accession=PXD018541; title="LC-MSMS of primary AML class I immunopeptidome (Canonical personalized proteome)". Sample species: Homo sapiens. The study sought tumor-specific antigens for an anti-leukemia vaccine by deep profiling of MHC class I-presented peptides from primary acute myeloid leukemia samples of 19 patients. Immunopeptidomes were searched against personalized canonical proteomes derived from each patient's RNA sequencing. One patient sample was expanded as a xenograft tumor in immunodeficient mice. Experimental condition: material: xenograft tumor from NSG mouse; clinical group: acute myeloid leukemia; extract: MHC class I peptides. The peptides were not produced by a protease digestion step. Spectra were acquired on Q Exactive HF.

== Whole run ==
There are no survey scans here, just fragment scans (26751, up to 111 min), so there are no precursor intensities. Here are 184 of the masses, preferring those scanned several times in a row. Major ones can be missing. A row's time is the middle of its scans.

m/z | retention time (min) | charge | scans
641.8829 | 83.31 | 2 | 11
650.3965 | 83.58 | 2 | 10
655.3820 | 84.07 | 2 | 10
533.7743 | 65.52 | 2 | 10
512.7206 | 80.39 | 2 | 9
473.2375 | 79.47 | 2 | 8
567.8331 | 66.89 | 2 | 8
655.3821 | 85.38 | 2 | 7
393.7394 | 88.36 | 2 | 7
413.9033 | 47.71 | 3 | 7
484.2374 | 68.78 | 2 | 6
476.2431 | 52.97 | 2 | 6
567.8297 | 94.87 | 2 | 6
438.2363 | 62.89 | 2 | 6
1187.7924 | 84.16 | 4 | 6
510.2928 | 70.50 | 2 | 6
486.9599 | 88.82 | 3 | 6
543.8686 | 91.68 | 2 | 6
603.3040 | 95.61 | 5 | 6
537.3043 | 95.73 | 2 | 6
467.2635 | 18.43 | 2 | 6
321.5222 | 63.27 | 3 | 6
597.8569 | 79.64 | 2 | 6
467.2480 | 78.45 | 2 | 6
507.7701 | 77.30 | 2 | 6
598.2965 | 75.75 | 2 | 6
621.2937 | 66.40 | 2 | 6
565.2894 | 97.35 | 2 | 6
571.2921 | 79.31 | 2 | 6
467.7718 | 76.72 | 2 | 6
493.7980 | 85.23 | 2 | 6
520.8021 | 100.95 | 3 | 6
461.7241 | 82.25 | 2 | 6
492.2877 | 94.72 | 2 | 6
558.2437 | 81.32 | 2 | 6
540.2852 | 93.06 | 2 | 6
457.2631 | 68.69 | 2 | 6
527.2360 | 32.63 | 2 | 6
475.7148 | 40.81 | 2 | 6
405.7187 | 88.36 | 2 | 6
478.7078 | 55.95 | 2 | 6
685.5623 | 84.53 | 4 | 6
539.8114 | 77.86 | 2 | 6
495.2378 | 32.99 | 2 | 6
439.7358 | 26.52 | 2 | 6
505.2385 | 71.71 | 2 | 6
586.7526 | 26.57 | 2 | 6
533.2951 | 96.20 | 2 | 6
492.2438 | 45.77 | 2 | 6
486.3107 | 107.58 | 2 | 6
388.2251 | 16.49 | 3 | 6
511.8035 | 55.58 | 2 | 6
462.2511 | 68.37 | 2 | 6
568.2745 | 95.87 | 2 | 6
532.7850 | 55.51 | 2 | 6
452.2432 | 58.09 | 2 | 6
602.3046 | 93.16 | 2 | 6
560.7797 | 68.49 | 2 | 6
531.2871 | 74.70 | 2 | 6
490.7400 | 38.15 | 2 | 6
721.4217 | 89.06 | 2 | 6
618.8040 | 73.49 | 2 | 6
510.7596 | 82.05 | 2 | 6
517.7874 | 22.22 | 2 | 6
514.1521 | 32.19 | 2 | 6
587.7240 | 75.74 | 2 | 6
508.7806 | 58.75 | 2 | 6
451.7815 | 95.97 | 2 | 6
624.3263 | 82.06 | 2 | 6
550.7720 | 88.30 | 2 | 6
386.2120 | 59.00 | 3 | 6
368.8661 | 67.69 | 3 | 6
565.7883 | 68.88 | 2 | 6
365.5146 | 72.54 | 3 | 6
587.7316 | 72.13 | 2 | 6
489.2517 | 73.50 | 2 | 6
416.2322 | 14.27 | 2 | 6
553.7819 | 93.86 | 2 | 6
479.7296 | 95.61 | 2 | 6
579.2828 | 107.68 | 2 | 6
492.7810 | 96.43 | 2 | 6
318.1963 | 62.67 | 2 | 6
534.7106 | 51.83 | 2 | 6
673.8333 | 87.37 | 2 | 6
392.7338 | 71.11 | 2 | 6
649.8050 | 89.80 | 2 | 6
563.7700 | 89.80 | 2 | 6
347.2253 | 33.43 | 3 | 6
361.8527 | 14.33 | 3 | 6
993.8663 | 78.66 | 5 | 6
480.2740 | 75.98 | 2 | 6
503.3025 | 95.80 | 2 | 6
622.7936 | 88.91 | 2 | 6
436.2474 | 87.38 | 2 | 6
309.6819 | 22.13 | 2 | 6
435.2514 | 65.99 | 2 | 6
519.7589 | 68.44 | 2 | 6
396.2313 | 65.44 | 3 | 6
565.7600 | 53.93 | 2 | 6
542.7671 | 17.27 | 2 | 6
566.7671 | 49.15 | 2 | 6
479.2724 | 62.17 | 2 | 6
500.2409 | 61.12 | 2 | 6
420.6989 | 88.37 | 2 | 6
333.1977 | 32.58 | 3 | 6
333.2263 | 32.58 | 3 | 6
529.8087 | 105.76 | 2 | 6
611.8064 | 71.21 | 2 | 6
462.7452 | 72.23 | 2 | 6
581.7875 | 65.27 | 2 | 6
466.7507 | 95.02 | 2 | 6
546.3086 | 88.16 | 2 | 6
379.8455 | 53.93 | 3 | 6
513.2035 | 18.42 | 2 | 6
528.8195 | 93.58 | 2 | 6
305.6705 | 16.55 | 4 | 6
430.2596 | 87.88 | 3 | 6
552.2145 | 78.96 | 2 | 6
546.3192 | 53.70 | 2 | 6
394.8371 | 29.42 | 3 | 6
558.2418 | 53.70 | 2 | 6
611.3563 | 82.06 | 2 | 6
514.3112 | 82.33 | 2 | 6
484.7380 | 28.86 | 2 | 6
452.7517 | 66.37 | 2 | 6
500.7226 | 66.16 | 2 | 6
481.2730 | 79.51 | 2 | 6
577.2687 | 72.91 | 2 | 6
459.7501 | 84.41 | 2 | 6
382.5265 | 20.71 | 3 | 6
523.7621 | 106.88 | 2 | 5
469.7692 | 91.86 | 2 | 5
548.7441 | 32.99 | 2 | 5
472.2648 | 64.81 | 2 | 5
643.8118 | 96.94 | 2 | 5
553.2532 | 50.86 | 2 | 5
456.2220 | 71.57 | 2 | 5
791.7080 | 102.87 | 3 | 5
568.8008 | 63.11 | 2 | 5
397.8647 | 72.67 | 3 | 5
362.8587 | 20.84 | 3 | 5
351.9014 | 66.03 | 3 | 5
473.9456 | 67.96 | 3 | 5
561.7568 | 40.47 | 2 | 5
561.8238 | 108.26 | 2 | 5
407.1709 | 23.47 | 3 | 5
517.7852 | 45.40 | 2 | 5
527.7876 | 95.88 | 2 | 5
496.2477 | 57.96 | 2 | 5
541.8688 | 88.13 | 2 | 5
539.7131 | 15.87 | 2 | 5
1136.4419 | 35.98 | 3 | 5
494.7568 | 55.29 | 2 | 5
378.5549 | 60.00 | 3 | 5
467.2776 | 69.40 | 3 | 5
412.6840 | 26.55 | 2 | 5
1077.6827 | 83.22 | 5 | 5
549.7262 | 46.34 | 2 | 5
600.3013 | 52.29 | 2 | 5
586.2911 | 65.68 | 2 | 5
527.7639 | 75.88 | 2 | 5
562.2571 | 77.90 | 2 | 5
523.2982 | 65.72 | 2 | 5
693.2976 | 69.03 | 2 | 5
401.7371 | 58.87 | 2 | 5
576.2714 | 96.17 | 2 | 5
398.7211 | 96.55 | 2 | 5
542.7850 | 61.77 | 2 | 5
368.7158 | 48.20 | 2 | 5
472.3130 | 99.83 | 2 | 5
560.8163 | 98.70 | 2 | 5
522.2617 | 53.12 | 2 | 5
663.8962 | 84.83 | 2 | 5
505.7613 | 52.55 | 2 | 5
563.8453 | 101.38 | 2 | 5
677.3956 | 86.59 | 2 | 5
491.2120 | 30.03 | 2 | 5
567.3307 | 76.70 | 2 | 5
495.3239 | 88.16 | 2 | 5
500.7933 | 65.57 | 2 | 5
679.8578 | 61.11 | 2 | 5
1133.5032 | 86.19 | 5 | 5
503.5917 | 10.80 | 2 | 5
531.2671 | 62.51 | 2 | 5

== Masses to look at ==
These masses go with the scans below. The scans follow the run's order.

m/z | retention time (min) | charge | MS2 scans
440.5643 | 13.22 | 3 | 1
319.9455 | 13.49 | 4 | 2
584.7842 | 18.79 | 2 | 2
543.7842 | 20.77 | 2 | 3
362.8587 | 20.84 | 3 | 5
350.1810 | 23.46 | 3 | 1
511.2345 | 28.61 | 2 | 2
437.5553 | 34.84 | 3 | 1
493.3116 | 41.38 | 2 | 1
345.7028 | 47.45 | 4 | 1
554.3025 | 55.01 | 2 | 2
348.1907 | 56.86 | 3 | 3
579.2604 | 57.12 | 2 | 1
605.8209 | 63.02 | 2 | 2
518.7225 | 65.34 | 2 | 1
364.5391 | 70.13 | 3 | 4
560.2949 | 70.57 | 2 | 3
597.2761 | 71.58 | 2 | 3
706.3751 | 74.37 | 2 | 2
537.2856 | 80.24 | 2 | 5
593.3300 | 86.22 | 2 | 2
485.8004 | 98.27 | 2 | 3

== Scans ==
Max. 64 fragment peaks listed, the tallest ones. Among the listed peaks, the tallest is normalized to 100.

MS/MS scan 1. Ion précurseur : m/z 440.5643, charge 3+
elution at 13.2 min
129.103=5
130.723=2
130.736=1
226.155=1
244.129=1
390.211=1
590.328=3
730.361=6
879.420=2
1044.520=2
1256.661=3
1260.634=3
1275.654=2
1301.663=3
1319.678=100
What each peak is: y3+ 390.211, y5+ 590.328, b6+ 730.361, b9+ 1044.520, prec+ 1319.678
What it could be:
* RRSSQDSLNTR	0.90

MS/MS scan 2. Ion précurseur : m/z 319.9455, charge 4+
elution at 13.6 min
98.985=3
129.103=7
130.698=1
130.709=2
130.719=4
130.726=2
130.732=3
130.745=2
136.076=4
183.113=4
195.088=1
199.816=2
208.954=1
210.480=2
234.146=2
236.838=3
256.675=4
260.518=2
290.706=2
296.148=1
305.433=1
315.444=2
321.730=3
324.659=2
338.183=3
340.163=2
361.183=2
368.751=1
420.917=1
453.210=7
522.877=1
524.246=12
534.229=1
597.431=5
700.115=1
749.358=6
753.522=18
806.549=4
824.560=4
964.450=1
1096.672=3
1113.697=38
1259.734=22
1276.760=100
What each peak is: y2+ 338.183, y3+ 453.210, y4+ 524.246, b4++ 256.675, b6+ 753.522, b7+ 824.560, b6-NH3++ 368.751, b7-H2O+ 806.549, prec-H2O++++ 315.444, prec+ 1276.760, immonium Y 136.076
What it could be:
* RRAKLKADRY	0.90

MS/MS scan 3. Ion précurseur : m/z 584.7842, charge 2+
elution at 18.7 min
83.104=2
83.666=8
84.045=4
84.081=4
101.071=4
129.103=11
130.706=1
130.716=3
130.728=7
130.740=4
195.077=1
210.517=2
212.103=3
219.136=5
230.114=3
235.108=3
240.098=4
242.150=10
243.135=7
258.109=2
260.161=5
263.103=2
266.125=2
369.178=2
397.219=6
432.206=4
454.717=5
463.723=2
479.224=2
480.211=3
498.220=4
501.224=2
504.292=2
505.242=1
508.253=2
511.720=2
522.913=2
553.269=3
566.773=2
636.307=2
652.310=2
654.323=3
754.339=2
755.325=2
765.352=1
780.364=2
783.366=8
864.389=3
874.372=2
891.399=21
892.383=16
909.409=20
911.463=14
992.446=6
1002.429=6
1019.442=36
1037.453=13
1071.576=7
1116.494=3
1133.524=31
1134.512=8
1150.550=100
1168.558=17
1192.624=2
What each peak is: y2+ 260.161, y3+ 397.219, y5+ 654.323, y6+ 783.366, y7+ 911.463, b2+ 258.109, b7+ 909.409, y2-H2O+ 242.150, y2-NH3+ 243.135, y4-NH3+ 508.253, y5-H2O+ 636.307, y6-H2O+ 765.352, b2-H2O+ 240.098, b3-NH3+ 369.178, b4-NH3+ 498.220, b6-H2O+ 754.339, b6-NH3+ 755.325, b7-H2O+ 891.399, b7-NH3+ 892.383, a1+ 101.071, a2+ 230.114, prec+ 1168.558, immonium E-H2O 84.045, immonium K-NH3 84.081
What it could be:
* QEKEEQHQL	0.99

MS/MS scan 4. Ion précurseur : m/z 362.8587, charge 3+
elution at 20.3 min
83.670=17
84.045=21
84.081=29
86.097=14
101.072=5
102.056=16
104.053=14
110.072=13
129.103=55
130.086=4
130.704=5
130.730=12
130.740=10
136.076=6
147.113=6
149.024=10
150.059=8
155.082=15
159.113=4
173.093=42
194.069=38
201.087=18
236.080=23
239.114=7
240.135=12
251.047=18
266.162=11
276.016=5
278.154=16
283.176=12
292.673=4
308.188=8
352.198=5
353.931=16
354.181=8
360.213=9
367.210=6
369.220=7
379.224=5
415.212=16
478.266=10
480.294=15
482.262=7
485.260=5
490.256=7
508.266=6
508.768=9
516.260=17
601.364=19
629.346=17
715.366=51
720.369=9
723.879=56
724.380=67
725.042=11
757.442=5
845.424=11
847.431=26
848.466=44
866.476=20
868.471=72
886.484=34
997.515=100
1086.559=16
What each peak is: y1+ 150.059, y2+ 278.154, y3+ 415.212, y4+ 516.260, y5+ 629.346, y6+ 757.442, y6++ 379.224, y7+ 886.484, y8++ 508.266, b2+ 201.087, y7-H2O+ 868.471, y8-H2O+ 997.515, a2+ 173.093, prec+ 1086.559, internal-LTH 352.198, internal-THK 367.210, internal-KLTH 480.294, immonium E-H2O 84.045, immonium K-NH3 84.081, immonium L/I 86.097, immonium E 102.056, immonium M 104.053, immonium H 110.072
What it could be:
* AEEKLTHKM	0.99

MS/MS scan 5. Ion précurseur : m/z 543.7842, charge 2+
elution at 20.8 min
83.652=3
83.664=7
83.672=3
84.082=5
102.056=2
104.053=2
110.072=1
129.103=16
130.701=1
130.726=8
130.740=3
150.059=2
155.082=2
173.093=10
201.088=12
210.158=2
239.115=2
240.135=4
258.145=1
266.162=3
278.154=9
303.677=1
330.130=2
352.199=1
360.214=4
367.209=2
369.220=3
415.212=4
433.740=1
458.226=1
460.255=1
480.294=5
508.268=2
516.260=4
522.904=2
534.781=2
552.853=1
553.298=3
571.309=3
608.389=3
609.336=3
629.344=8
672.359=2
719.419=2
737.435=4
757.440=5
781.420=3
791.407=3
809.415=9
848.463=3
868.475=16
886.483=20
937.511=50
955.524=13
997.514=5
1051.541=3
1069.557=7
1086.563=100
Same neutral mass as scan 4, in a different charge state and at about the same time. The peaks in common include scan 4's y1+, y2+, y3+, y4+, y5+, y6+, y7+ and y8++.
What each peak is: y1+ 150.059, y2+ 278.154, y3+ 415.212, y4+ 516.260, y5+ 629.344, y6+ 757.440, y7+ 886.483, y8++ 508.268, b2+ 201.088, b3+ 330.130, b4+ 458.226, b5+ 571.309, b6+ 672.359, b7+ 809.415, b8+ 937.511, y7-H2O+ 868.475, y8-H2O+ 997.514, b5-H2O+ 553.298, b7-H2O+ 791.407, b8-H2O++ 460.255, a2+ 173.093, a7+ 781.420, prec-H2O++ 534.781, prec+ 1086.563, internal-TH 239.115, internal-EK-H2O 240.135, internal-EK 258.145, internal-HK 266.162, internal-LTH 352.199, internal-THK 367.209, internal-KLTH 480.294, immonium K-NH3 84.082, immonium E 102.056, immonium M 104.053, immonium H 110.072
What it could be:
* AEEKLTHKM	0.99

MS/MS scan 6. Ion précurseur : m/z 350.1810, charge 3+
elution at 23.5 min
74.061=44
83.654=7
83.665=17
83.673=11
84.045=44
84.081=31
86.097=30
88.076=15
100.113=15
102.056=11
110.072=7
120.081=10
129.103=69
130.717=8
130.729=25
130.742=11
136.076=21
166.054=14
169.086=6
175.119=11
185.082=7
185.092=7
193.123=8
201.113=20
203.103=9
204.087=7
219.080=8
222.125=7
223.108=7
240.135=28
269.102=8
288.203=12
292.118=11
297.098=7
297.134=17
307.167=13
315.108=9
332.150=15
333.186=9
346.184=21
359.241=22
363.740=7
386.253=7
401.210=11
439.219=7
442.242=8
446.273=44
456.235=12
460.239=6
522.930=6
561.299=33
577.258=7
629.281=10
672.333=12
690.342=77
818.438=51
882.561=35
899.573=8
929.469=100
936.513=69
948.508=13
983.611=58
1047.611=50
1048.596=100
What each peak is: y2+ 288.203, y3+ 359.241, y4+ 446.273, y5+ 561.299, y6+ 690.342, y7+ 818.438, y6-H2O+ 672.333, y7-NH3++ 401.210, y8-H2O+ 929.469, a1+ 74.061, a2+ 203.103, immonium E-H2O 84.045, immonium K-NH3 84.081, immonium L/I 86.097, immonium E 102.056
What it could be:
* TEKEDSARL	0.99

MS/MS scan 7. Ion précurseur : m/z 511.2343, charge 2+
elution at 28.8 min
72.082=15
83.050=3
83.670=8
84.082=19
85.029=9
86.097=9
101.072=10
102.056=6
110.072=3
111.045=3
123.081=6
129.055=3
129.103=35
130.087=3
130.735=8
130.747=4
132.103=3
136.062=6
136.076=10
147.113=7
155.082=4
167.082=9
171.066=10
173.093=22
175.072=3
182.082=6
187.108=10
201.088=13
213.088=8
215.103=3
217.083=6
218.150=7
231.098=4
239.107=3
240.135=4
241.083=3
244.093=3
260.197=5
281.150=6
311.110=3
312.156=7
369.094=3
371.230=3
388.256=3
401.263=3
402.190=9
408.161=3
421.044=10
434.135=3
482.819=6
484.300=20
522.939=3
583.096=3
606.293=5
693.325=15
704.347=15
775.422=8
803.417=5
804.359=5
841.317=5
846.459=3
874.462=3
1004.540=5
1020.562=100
What each peak is: y1+ 132.103, y2+ 260.197, y3+ 388.256, y5+ 606.293, y6+ 693.325, b2+ 201.088, y3-NH3+ 371.230, y7-NH3+ 804.359, y7-H2O++ 402.190, a2+ 173.093, immonium K-NH3 84.082, immonium L/I 86.097, immonium Q 101.072, immonium E 102.056
What it could be:
* AEQSCDQKL	0.99

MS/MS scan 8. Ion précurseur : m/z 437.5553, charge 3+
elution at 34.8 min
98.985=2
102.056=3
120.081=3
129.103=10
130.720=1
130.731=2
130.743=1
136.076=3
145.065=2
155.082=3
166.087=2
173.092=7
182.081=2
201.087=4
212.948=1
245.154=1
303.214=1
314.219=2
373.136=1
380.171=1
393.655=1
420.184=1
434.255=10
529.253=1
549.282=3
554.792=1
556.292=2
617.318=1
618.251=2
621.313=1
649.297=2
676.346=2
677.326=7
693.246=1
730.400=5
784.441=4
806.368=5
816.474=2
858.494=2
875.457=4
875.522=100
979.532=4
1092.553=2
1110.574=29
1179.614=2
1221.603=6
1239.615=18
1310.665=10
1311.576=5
What each peak is: y3+ 434.255, y4+ 549.282, y8+ 1110.574, y9+ 1239.615, b2+ 201.087, b5+ 649.297, y9-H2O+ 1221.603, a2+ 173.092, immonium E 102.056, immonium Y 136.076
What it could be:
* AEYREIDKRM	0.99

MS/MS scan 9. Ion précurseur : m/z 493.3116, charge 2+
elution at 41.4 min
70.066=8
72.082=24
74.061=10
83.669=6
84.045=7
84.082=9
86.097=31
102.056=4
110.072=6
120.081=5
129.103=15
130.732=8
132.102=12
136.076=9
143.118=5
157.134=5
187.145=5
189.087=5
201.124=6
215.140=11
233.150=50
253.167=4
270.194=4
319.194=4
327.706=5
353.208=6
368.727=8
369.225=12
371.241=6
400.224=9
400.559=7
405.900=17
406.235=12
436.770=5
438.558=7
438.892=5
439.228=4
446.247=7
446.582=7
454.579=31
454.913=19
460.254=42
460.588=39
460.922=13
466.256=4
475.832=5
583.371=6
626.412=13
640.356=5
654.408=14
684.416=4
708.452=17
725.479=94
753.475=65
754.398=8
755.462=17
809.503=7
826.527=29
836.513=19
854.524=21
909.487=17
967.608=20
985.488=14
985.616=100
What each peak is: y1+ 132.102, y2+ 233.150, y8++ 436.770, b2+ 270.194, b5+ 583.371, b6+ 654.408, b6++ 327.706, b7+ 753.475, b8+ 854.524, y2-H2O+ 215.140, b2-NH3+ 253.167, b6-NH3++ 319.194, b7-NH3++ 368.727, b8-H2O+ 836.513, a6+ 626.412, a7+ 725.479, a8+ 826.527, prec+ 985.616, immonium V 72.082, immonium T 74.061, immonium Q-NH3 84.045, immonium K-NH3 84.082, immonium L/I 86.097
What it could be:
* IRKGQAVTL	0.99

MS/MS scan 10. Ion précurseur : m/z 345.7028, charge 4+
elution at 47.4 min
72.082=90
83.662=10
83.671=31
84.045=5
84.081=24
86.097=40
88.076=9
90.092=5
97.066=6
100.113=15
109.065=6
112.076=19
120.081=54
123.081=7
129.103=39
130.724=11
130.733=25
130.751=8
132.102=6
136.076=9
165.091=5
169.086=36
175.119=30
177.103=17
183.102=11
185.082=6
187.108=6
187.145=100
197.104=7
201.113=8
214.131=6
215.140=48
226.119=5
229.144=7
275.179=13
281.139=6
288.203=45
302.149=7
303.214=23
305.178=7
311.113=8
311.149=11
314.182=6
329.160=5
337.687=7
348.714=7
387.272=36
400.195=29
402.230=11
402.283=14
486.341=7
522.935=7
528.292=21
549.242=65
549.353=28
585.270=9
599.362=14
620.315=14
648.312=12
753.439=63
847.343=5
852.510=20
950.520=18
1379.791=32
What each peak is: y1+ 175.119, y2+ 303.214, y3+ 402.283, y4+ 549.353, y4++ 275.179, y5++ 348.714, y6+ 753.439, y7+ 852.510, b2+ 214.131, b4+ 400.195, b5+ 528.292, b6++ 314.182, b2-NH3+ 197.104, b6-H2O++ 305.178, prec+ 1379.791, immonium V 72.082, immonium K-NH3 84.081, immonium F 120.081
What it could be:
* GRADKVGFFVKR	0.99

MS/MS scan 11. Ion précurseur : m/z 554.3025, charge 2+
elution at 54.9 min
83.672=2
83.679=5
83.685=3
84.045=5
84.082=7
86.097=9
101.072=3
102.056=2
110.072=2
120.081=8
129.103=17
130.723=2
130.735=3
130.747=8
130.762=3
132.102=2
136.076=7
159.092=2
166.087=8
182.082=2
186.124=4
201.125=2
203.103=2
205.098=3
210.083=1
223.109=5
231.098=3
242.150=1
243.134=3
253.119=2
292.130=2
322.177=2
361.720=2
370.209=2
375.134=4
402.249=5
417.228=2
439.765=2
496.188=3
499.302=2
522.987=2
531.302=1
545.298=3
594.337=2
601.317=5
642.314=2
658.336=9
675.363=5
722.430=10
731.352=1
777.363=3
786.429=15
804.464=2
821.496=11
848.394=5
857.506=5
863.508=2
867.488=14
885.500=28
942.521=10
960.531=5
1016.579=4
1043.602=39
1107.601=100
What each peak is: y1+ 166.087, y2+ 223.109, y3+ 322.177, y8+ 804.464, b3+ 417.228, b5+ 601.317, b6+ 658.336, b7+ 786.429, b8+ 885.500, b9+ 942.521, y2-H2O+ 205.098, b6-CH4SO+ 594.337, b7-CH4SO+ 722.430, b8-CH4SO+ 821.496, b8-H2O+ 867.488, a8+ 857.506, prec-H2O++ 545.298, prec+ 1107.601, internal-PSGK 370.209, immonium K-NH3 84.082, immonium L/I 86.097, immonium F 120.081
What it could be:
* M[+15.9949]RLPSGKVGF	0.99

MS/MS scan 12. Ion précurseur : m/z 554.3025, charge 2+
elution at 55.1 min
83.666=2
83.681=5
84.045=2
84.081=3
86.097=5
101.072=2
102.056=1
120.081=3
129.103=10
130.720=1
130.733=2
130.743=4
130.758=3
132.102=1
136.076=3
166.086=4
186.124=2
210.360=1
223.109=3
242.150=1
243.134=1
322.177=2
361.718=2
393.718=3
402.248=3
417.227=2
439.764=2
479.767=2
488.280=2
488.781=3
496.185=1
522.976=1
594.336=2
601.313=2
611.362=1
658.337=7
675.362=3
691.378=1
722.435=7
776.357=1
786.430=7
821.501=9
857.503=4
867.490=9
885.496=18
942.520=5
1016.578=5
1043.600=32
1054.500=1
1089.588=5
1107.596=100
The same precursor as scan 11 and at about the same time. Recurring here: scan 11's b5+, b6+, b7+, b8+, b9+, y1+, y2+ and y3+.
What each peak is: y1+ 166.086, y2+ 223.109, y3+ 322.177, y7+ 691.378, b3+ 417.227, b5+ 601.313, b6+ 658.337, b7+ 786.430, b7++ 393.718, b8+ 885.496, b9+ 942.520, b6-CH4SO+ 594.336, b7-CH4SO+ 722.435, b8-CH4SO+ 821.501, b8-H2O+ 867.490, a8+ 857.503, prec+ 1107.596, immonium K-NH3 84.081, immonium L/I 86.097, immonium F 120.081
What it could be:
* M[+15.9949]RLPSGKVGF	0.99

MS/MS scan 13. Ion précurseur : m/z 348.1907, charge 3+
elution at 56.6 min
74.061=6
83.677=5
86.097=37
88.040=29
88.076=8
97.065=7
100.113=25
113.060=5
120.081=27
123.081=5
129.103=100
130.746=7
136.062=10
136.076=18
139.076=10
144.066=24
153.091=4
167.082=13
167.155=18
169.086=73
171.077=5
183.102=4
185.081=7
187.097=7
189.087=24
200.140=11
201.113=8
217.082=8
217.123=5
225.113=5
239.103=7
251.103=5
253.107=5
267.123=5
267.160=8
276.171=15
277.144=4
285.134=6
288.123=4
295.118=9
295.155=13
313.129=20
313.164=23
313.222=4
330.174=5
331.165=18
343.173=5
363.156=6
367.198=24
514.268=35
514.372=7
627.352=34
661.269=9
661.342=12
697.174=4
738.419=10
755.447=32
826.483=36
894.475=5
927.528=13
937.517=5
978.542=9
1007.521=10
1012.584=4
What each peak is: y2+ 239.103, y3+ 367.198, y4+ 514.268, y5+ 627.352, y6+ 755.447, y7+ 826.483, y8+ 927.528, b2+ 217.082, b3+ 288.123, y6-NH3+ 738.419, b6-NH3++ 330.174, a1+ 88.040, a2+ 189.087, internal-AKI 313.222, immonium T 74.061, immonium L/I 86.097, immonium F 120.081, immonium Y 136.076
What it could be:
* DTAKIFKGY	0.99

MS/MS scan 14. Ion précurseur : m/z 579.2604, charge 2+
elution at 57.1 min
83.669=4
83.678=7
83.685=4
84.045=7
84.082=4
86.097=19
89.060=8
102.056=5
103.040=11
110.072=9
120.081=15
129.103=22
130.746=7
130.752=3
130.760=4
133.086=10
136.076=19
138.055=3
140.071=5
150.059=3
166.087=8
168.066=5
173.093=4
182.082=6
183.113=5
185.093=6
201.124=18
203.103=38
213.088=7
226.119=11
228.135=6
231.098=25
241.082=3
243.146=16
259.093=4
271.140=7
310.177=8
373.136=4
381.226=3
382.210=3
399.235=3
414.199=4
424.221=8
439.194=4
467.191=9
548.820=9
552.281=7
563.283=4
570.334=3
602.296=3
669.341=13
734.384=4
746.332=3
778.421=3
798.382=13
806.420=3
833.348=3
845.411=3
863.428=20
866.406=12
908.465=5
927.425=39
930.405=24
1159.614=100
What each peak is: y1+ 166.087, y5+ 669.341, y6+ 798.382, y7+ 927.425, b2+ 231.098, b6+ 746.332, b7+ 845.411, y6-CH4SO+ 734.384, y7-CH4SO+ 863.428, b2-H2O+ 213.088, b7-H2O++ 414.199, a2+ 203.103, immonium E-H2O 84.045, immonium E 102.056, immonium F 120.081
What it could be:
* TEEETRVM[+15.9949]F	0.99

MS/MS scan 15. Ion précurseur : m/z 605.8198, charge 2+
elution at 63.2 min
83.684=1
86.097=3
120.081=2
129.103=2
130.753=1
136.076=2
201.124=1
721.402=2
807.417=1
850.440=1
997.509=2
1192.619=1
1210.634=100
What each peak is: y6+ 721.402, y7+ 850.440, y8+ 997.509, b7+ 807.417, prec+ 1210.634, immonium L/I 86.097, immonium F 120.081
What it could be:
* GRFEGFIQTR	0.90

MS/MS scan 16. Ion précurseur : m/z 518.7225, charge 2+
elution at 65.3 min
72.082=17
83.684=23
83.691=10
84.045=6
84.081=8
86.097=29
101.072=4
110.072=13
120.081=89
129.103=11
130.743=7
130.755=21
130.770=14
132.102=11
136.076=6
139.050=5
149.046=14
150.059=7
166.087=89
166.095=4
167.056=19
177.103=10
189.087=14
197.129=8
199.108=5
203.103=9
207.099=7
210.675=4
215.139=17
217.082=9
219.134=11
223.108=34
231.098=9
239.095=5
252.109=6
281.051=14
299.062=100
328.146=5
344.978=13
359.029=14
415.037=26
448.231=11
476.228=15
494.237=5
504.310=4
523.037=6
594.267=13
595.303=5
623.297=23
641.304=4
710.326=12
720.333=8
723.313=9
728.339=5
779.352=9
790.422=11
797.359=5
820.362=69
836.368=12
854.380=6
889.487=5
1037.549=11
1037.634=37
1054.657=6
What each peak is: y1+ 166.087, y5+ 594.267, y6+ 723.313, y7+ 820.362, b2+ 217.082, a2+ 189.087, immonium E-H2O 84.045, immonium H 110.072, immonium F 120.081
What it could be:
* SEPEGFSHF	0.90

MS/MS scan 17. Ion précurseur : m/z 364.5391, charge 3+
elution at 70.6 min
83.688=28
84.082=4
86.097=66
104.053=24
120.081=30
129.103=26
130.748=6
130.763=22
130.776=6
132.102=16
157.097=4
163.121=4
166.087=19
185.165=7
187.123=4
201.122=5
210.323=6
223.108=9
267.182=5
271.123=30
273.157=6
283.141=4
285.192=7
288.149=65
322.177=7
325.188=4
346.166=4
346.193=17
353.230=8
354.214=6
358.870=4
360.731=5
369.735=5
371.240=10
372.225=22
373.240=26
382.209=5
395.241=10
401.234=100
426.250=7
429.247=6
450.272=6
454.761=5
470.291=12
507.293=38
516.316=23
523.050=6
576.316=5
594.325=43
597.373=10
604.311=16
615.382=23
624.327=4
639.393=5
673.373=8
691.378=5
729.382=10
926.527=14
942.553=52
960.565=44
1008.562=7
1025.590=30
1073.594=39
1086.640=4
Compared with scan 11, this peptide measures about 15.99 Da lighter. The peaks in common include scan 11's y1+, y2+ and y3+. Shifted by that mass: that scan's b3+ to 401.234, b9+ to 926.527.
What each peak is: y1+ 166.087, y2+ 223.108, y3+ 322.177, y4+ 450.272, y5+ 507.293, y6+ 594.325, y7+ 691.378, y7++ 346.193, y9+ 960.565, b2+ 288.149, b3+ 401.234, b3++ 201.122, b9+ 926.527, y6-H2O+ 576.316, y7-H2O+ 673.373, y9-H2O+ 942.553, b2-NH3+ 271.123, b6-H2O+ 624.327, b8-H2O++ 426.250, b9-H2O++ 454.761, a3+ 373.240, internal-VG-CO 129.103, internal-VG 157.097, internal-SGK 273.157, internal-GKV 285.192, internal-SGKV 372.225, immonium K-NH3 84.082, immonium L/I 86.097, immonium M 104.053, immonium F 120.081
What it could be:
* MRLPSGKVGF	0.99

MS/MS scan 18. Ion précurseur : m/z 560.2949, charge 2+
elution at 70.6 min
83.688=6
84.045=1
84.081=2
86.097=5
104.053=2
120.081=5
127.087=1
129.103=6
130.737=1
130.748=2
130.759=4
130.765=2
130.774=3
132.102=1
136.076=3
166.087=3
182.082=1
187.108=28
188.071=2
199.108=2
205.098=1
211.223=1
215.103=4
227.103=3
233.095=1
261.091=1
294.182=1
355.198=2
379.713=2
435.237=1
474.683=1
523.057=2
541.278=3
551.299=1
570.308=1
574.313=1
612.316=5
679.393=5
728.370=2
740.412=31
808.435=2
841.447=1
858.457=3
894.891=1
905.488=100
What each peak is: y1+ 166.087, y2+ 294.182, y4+ 551.299, y5+ 679.393, y6+ 808.435, y7+ 905.488, b2+ 215.103, a2+ 187.108, internal-PE-CO 199.108, internal-PE 227.103, internal-PEK 355.198, internal-PEKW 541.278, internal-PEKWA 612.316, internal-PEKWAK 740.412, immonium E-H2O 84.045, immonium K-NH3 84.081, immonium F 120.081
What it could be:
* DVPEKWAKF	0.99

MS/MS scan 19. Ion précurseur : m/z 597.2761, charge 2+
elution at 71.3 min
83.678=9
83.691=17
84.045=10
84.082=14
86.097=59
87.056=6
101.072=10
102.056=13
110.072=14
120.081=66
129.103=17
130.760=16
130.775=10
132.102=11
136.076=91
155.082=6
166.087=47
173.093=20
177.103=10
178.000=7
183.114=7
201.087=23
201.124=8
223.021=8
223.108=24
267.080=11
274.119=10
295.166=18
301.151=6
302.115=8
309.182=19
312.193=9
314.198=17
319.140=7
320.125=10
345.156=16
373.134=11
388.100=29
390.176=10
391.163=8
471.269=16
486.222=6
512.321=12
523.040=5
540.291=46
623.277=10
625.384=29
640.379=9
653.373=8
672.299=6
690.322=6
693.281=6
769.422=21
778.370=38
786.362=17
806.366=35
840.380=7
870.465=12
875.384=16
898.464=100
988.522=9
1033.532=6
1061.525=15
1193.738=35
What each peak is: y1+ 166.087, y2+ 223.108, b2+ 201.087, b4+ 373.134, b5+ 486.222, b8+ 786.362, y3-H2O+ 319.140, y3-NH3+ 320.125, y4-H2O+ 390.176, y4-NH3+ 391.163, y7-H2O+ 690.322, b9-NH3+ 840.380, a2+ 173.093, internal-SNV 301.151, immonium E-H2O 84.045, immonium L/I 86.097, immonium N 87.056, immonium E 102.056, immonium F 120.081
What it could be:
* AEGDISNVANGF	0.99

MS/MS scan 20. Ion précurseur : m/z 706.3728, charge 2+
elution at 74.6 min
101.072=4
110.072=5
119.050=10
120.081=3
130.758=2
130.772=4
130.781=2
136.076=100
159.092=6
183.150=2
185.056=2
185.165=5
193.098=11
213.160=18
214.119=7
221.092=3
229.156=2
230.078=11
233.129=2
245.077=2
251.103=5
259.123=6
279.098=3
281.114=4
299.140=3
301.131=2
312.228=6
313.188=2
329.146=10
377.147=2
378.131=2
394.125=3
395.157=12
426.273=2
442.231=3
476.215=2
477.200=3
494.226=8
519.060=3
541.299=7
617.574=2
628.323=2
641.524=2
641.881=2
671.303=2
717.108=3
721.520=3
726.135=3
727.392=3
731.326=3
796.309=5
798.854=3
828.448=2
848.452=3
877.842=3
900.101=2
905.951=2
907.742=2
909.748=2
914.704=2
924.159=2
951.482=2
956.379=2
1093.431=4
What each peak is: no ion series assigned
What it could be: no reliable match

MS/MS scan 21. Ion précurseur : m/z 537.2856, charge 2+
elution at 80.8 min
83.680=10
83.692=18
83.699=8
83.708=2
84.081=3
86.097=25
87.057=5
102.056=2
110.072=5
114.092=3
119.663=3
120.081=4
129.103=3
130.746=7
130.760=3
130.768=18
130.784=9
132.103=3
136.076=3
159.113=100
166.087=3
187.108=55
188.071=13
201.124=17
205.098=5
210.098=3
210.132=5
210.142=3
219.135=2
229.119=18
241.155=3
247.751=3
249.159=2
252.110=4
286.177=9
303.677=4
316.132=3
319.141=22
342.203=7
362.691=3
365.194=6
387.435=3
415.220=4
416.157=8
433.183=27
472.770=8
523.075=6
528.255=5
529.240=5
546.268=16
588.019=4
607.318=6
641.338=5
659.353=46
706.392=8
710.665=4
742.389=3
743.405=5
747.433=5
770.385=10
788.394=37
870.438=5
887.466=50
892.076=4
What each peak is: y2+ 319.141, y3+ 433.183, y4+ 546.268, y5+ 659.353, y6+ 788.394, y7+ 887.466, b2+ 187.108, b3+ 286.177, b4+ 415.220, y3-NH3+ 416.157, y4-H2O+ 528.255, y4-NH3+ 529.240, y6-H2O+ 770.385, y7-NH3+ 870.438, a2+ 159.113, internal-VE-CO 201.124, internal-VE 229.119, internal-NH 252.110, internal-VEL 342.203, internal-INH 365.194, immonium L/I 86.097, immonium N 87.057, immonium E 102.056, immonium H 110.072, immonium Y 136.076
What it could be:
* SVVELINHY	0.99

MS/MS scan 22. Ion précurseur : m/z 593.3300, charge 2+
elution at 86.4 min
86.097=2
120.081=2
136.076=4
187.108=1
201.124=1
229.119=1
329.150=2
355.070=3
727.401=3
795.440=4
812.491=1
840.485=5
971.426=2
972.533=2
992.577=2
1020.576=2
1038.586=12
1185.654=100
What each peak is: y2+ 329.150, y7+ 972.533, b8+ 1020.576, b6-NH3+ 727.401, b7-NH3+ 840.485, a8+ 992.577, prec+ 1185.654, immonium L/I 86.097, immonium F 120.081, immonium Y 136.076
What it could be:
* GRFQRVLYF	0.90

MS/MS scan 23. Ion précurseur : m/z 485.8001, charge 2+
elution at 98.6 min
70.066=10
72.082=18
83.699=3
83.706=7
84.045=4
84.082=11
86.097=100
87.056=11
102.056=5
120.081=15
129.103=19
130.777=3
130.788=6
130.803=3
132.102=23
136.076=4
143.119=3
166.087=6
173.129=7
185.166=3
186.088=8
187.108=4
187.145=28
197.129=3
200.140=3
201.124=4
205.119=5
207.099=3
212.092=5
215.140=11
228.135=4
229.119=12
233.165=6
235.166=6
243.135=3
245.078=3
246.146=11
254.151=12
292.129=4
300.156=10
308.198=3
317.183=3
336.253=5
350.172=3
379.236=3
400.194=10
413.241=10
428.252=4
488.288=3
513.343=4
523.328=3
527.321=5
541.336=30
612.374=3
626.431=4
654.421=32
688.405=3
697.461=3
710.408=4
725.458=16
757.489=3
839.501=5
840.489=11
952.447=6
What each peak is: y1+ 132.102, y2+ 246.146, y3+ 317.183, b4+ 428.252, b5+ 541.336, b6+ 654.421, b7+ 725.458, b8+ 839.501, y2-H2O+ 228.135, y2-NH3+ 229.119, y3-NH3+ 300.156, y4-NH3+ 413.241, b5-H2O+ 523.328, a5+ 513.343, a7+ 697.461, internal-AN 186.088, internal-EI-CO 215.140, internal-EI 243.135, immonium E-H2O 84.045, immonium K-NH3 84.082, immonium L/I 86.097, immonium N 87.056, immonium E 102.056
What it could be:
* KLGEILANL	0.98

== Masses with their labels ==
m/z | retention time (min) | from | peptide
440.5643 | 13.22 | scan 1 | RRSSQDSLNTR
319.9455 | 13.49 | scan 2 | RRAKLKADRY
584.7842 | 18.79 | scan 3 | QEKEEQHQL
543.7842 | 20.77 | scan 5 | AEEKLTHKM
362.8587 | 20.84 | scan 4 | AEEKLTHKM
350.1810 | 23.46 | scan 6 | TEKEDSARL
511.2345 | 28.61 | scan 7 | AEQSCDQKL
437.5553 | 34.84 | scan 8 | AEYREIDKRM
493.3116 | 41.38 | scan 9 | IRKGQAVTL
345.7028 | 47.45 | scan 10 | GRADKVGFFVKR
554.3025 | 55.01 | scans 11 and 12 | M[+15.9949]RLPSGKVGF
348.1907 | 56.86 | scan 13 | DTAKIFKGY
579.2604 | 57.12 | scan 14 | TEEETRVM[+15.9949]F
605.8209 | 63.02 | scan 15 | GRFEGFIQTR
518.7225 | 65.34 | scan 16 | SEPEGFSHF
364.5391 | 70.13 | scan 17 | MRLPSGKVGF
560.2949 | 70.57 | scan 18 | DVPEKWAKF
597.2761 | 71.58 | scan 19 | AEGDISNVANGF
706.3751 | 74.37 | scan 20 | no label
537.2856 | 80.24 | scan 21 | SVVELINHY
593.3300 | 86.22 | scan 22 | GRFQRVLYF
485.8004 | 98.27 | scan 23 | KLGEILANL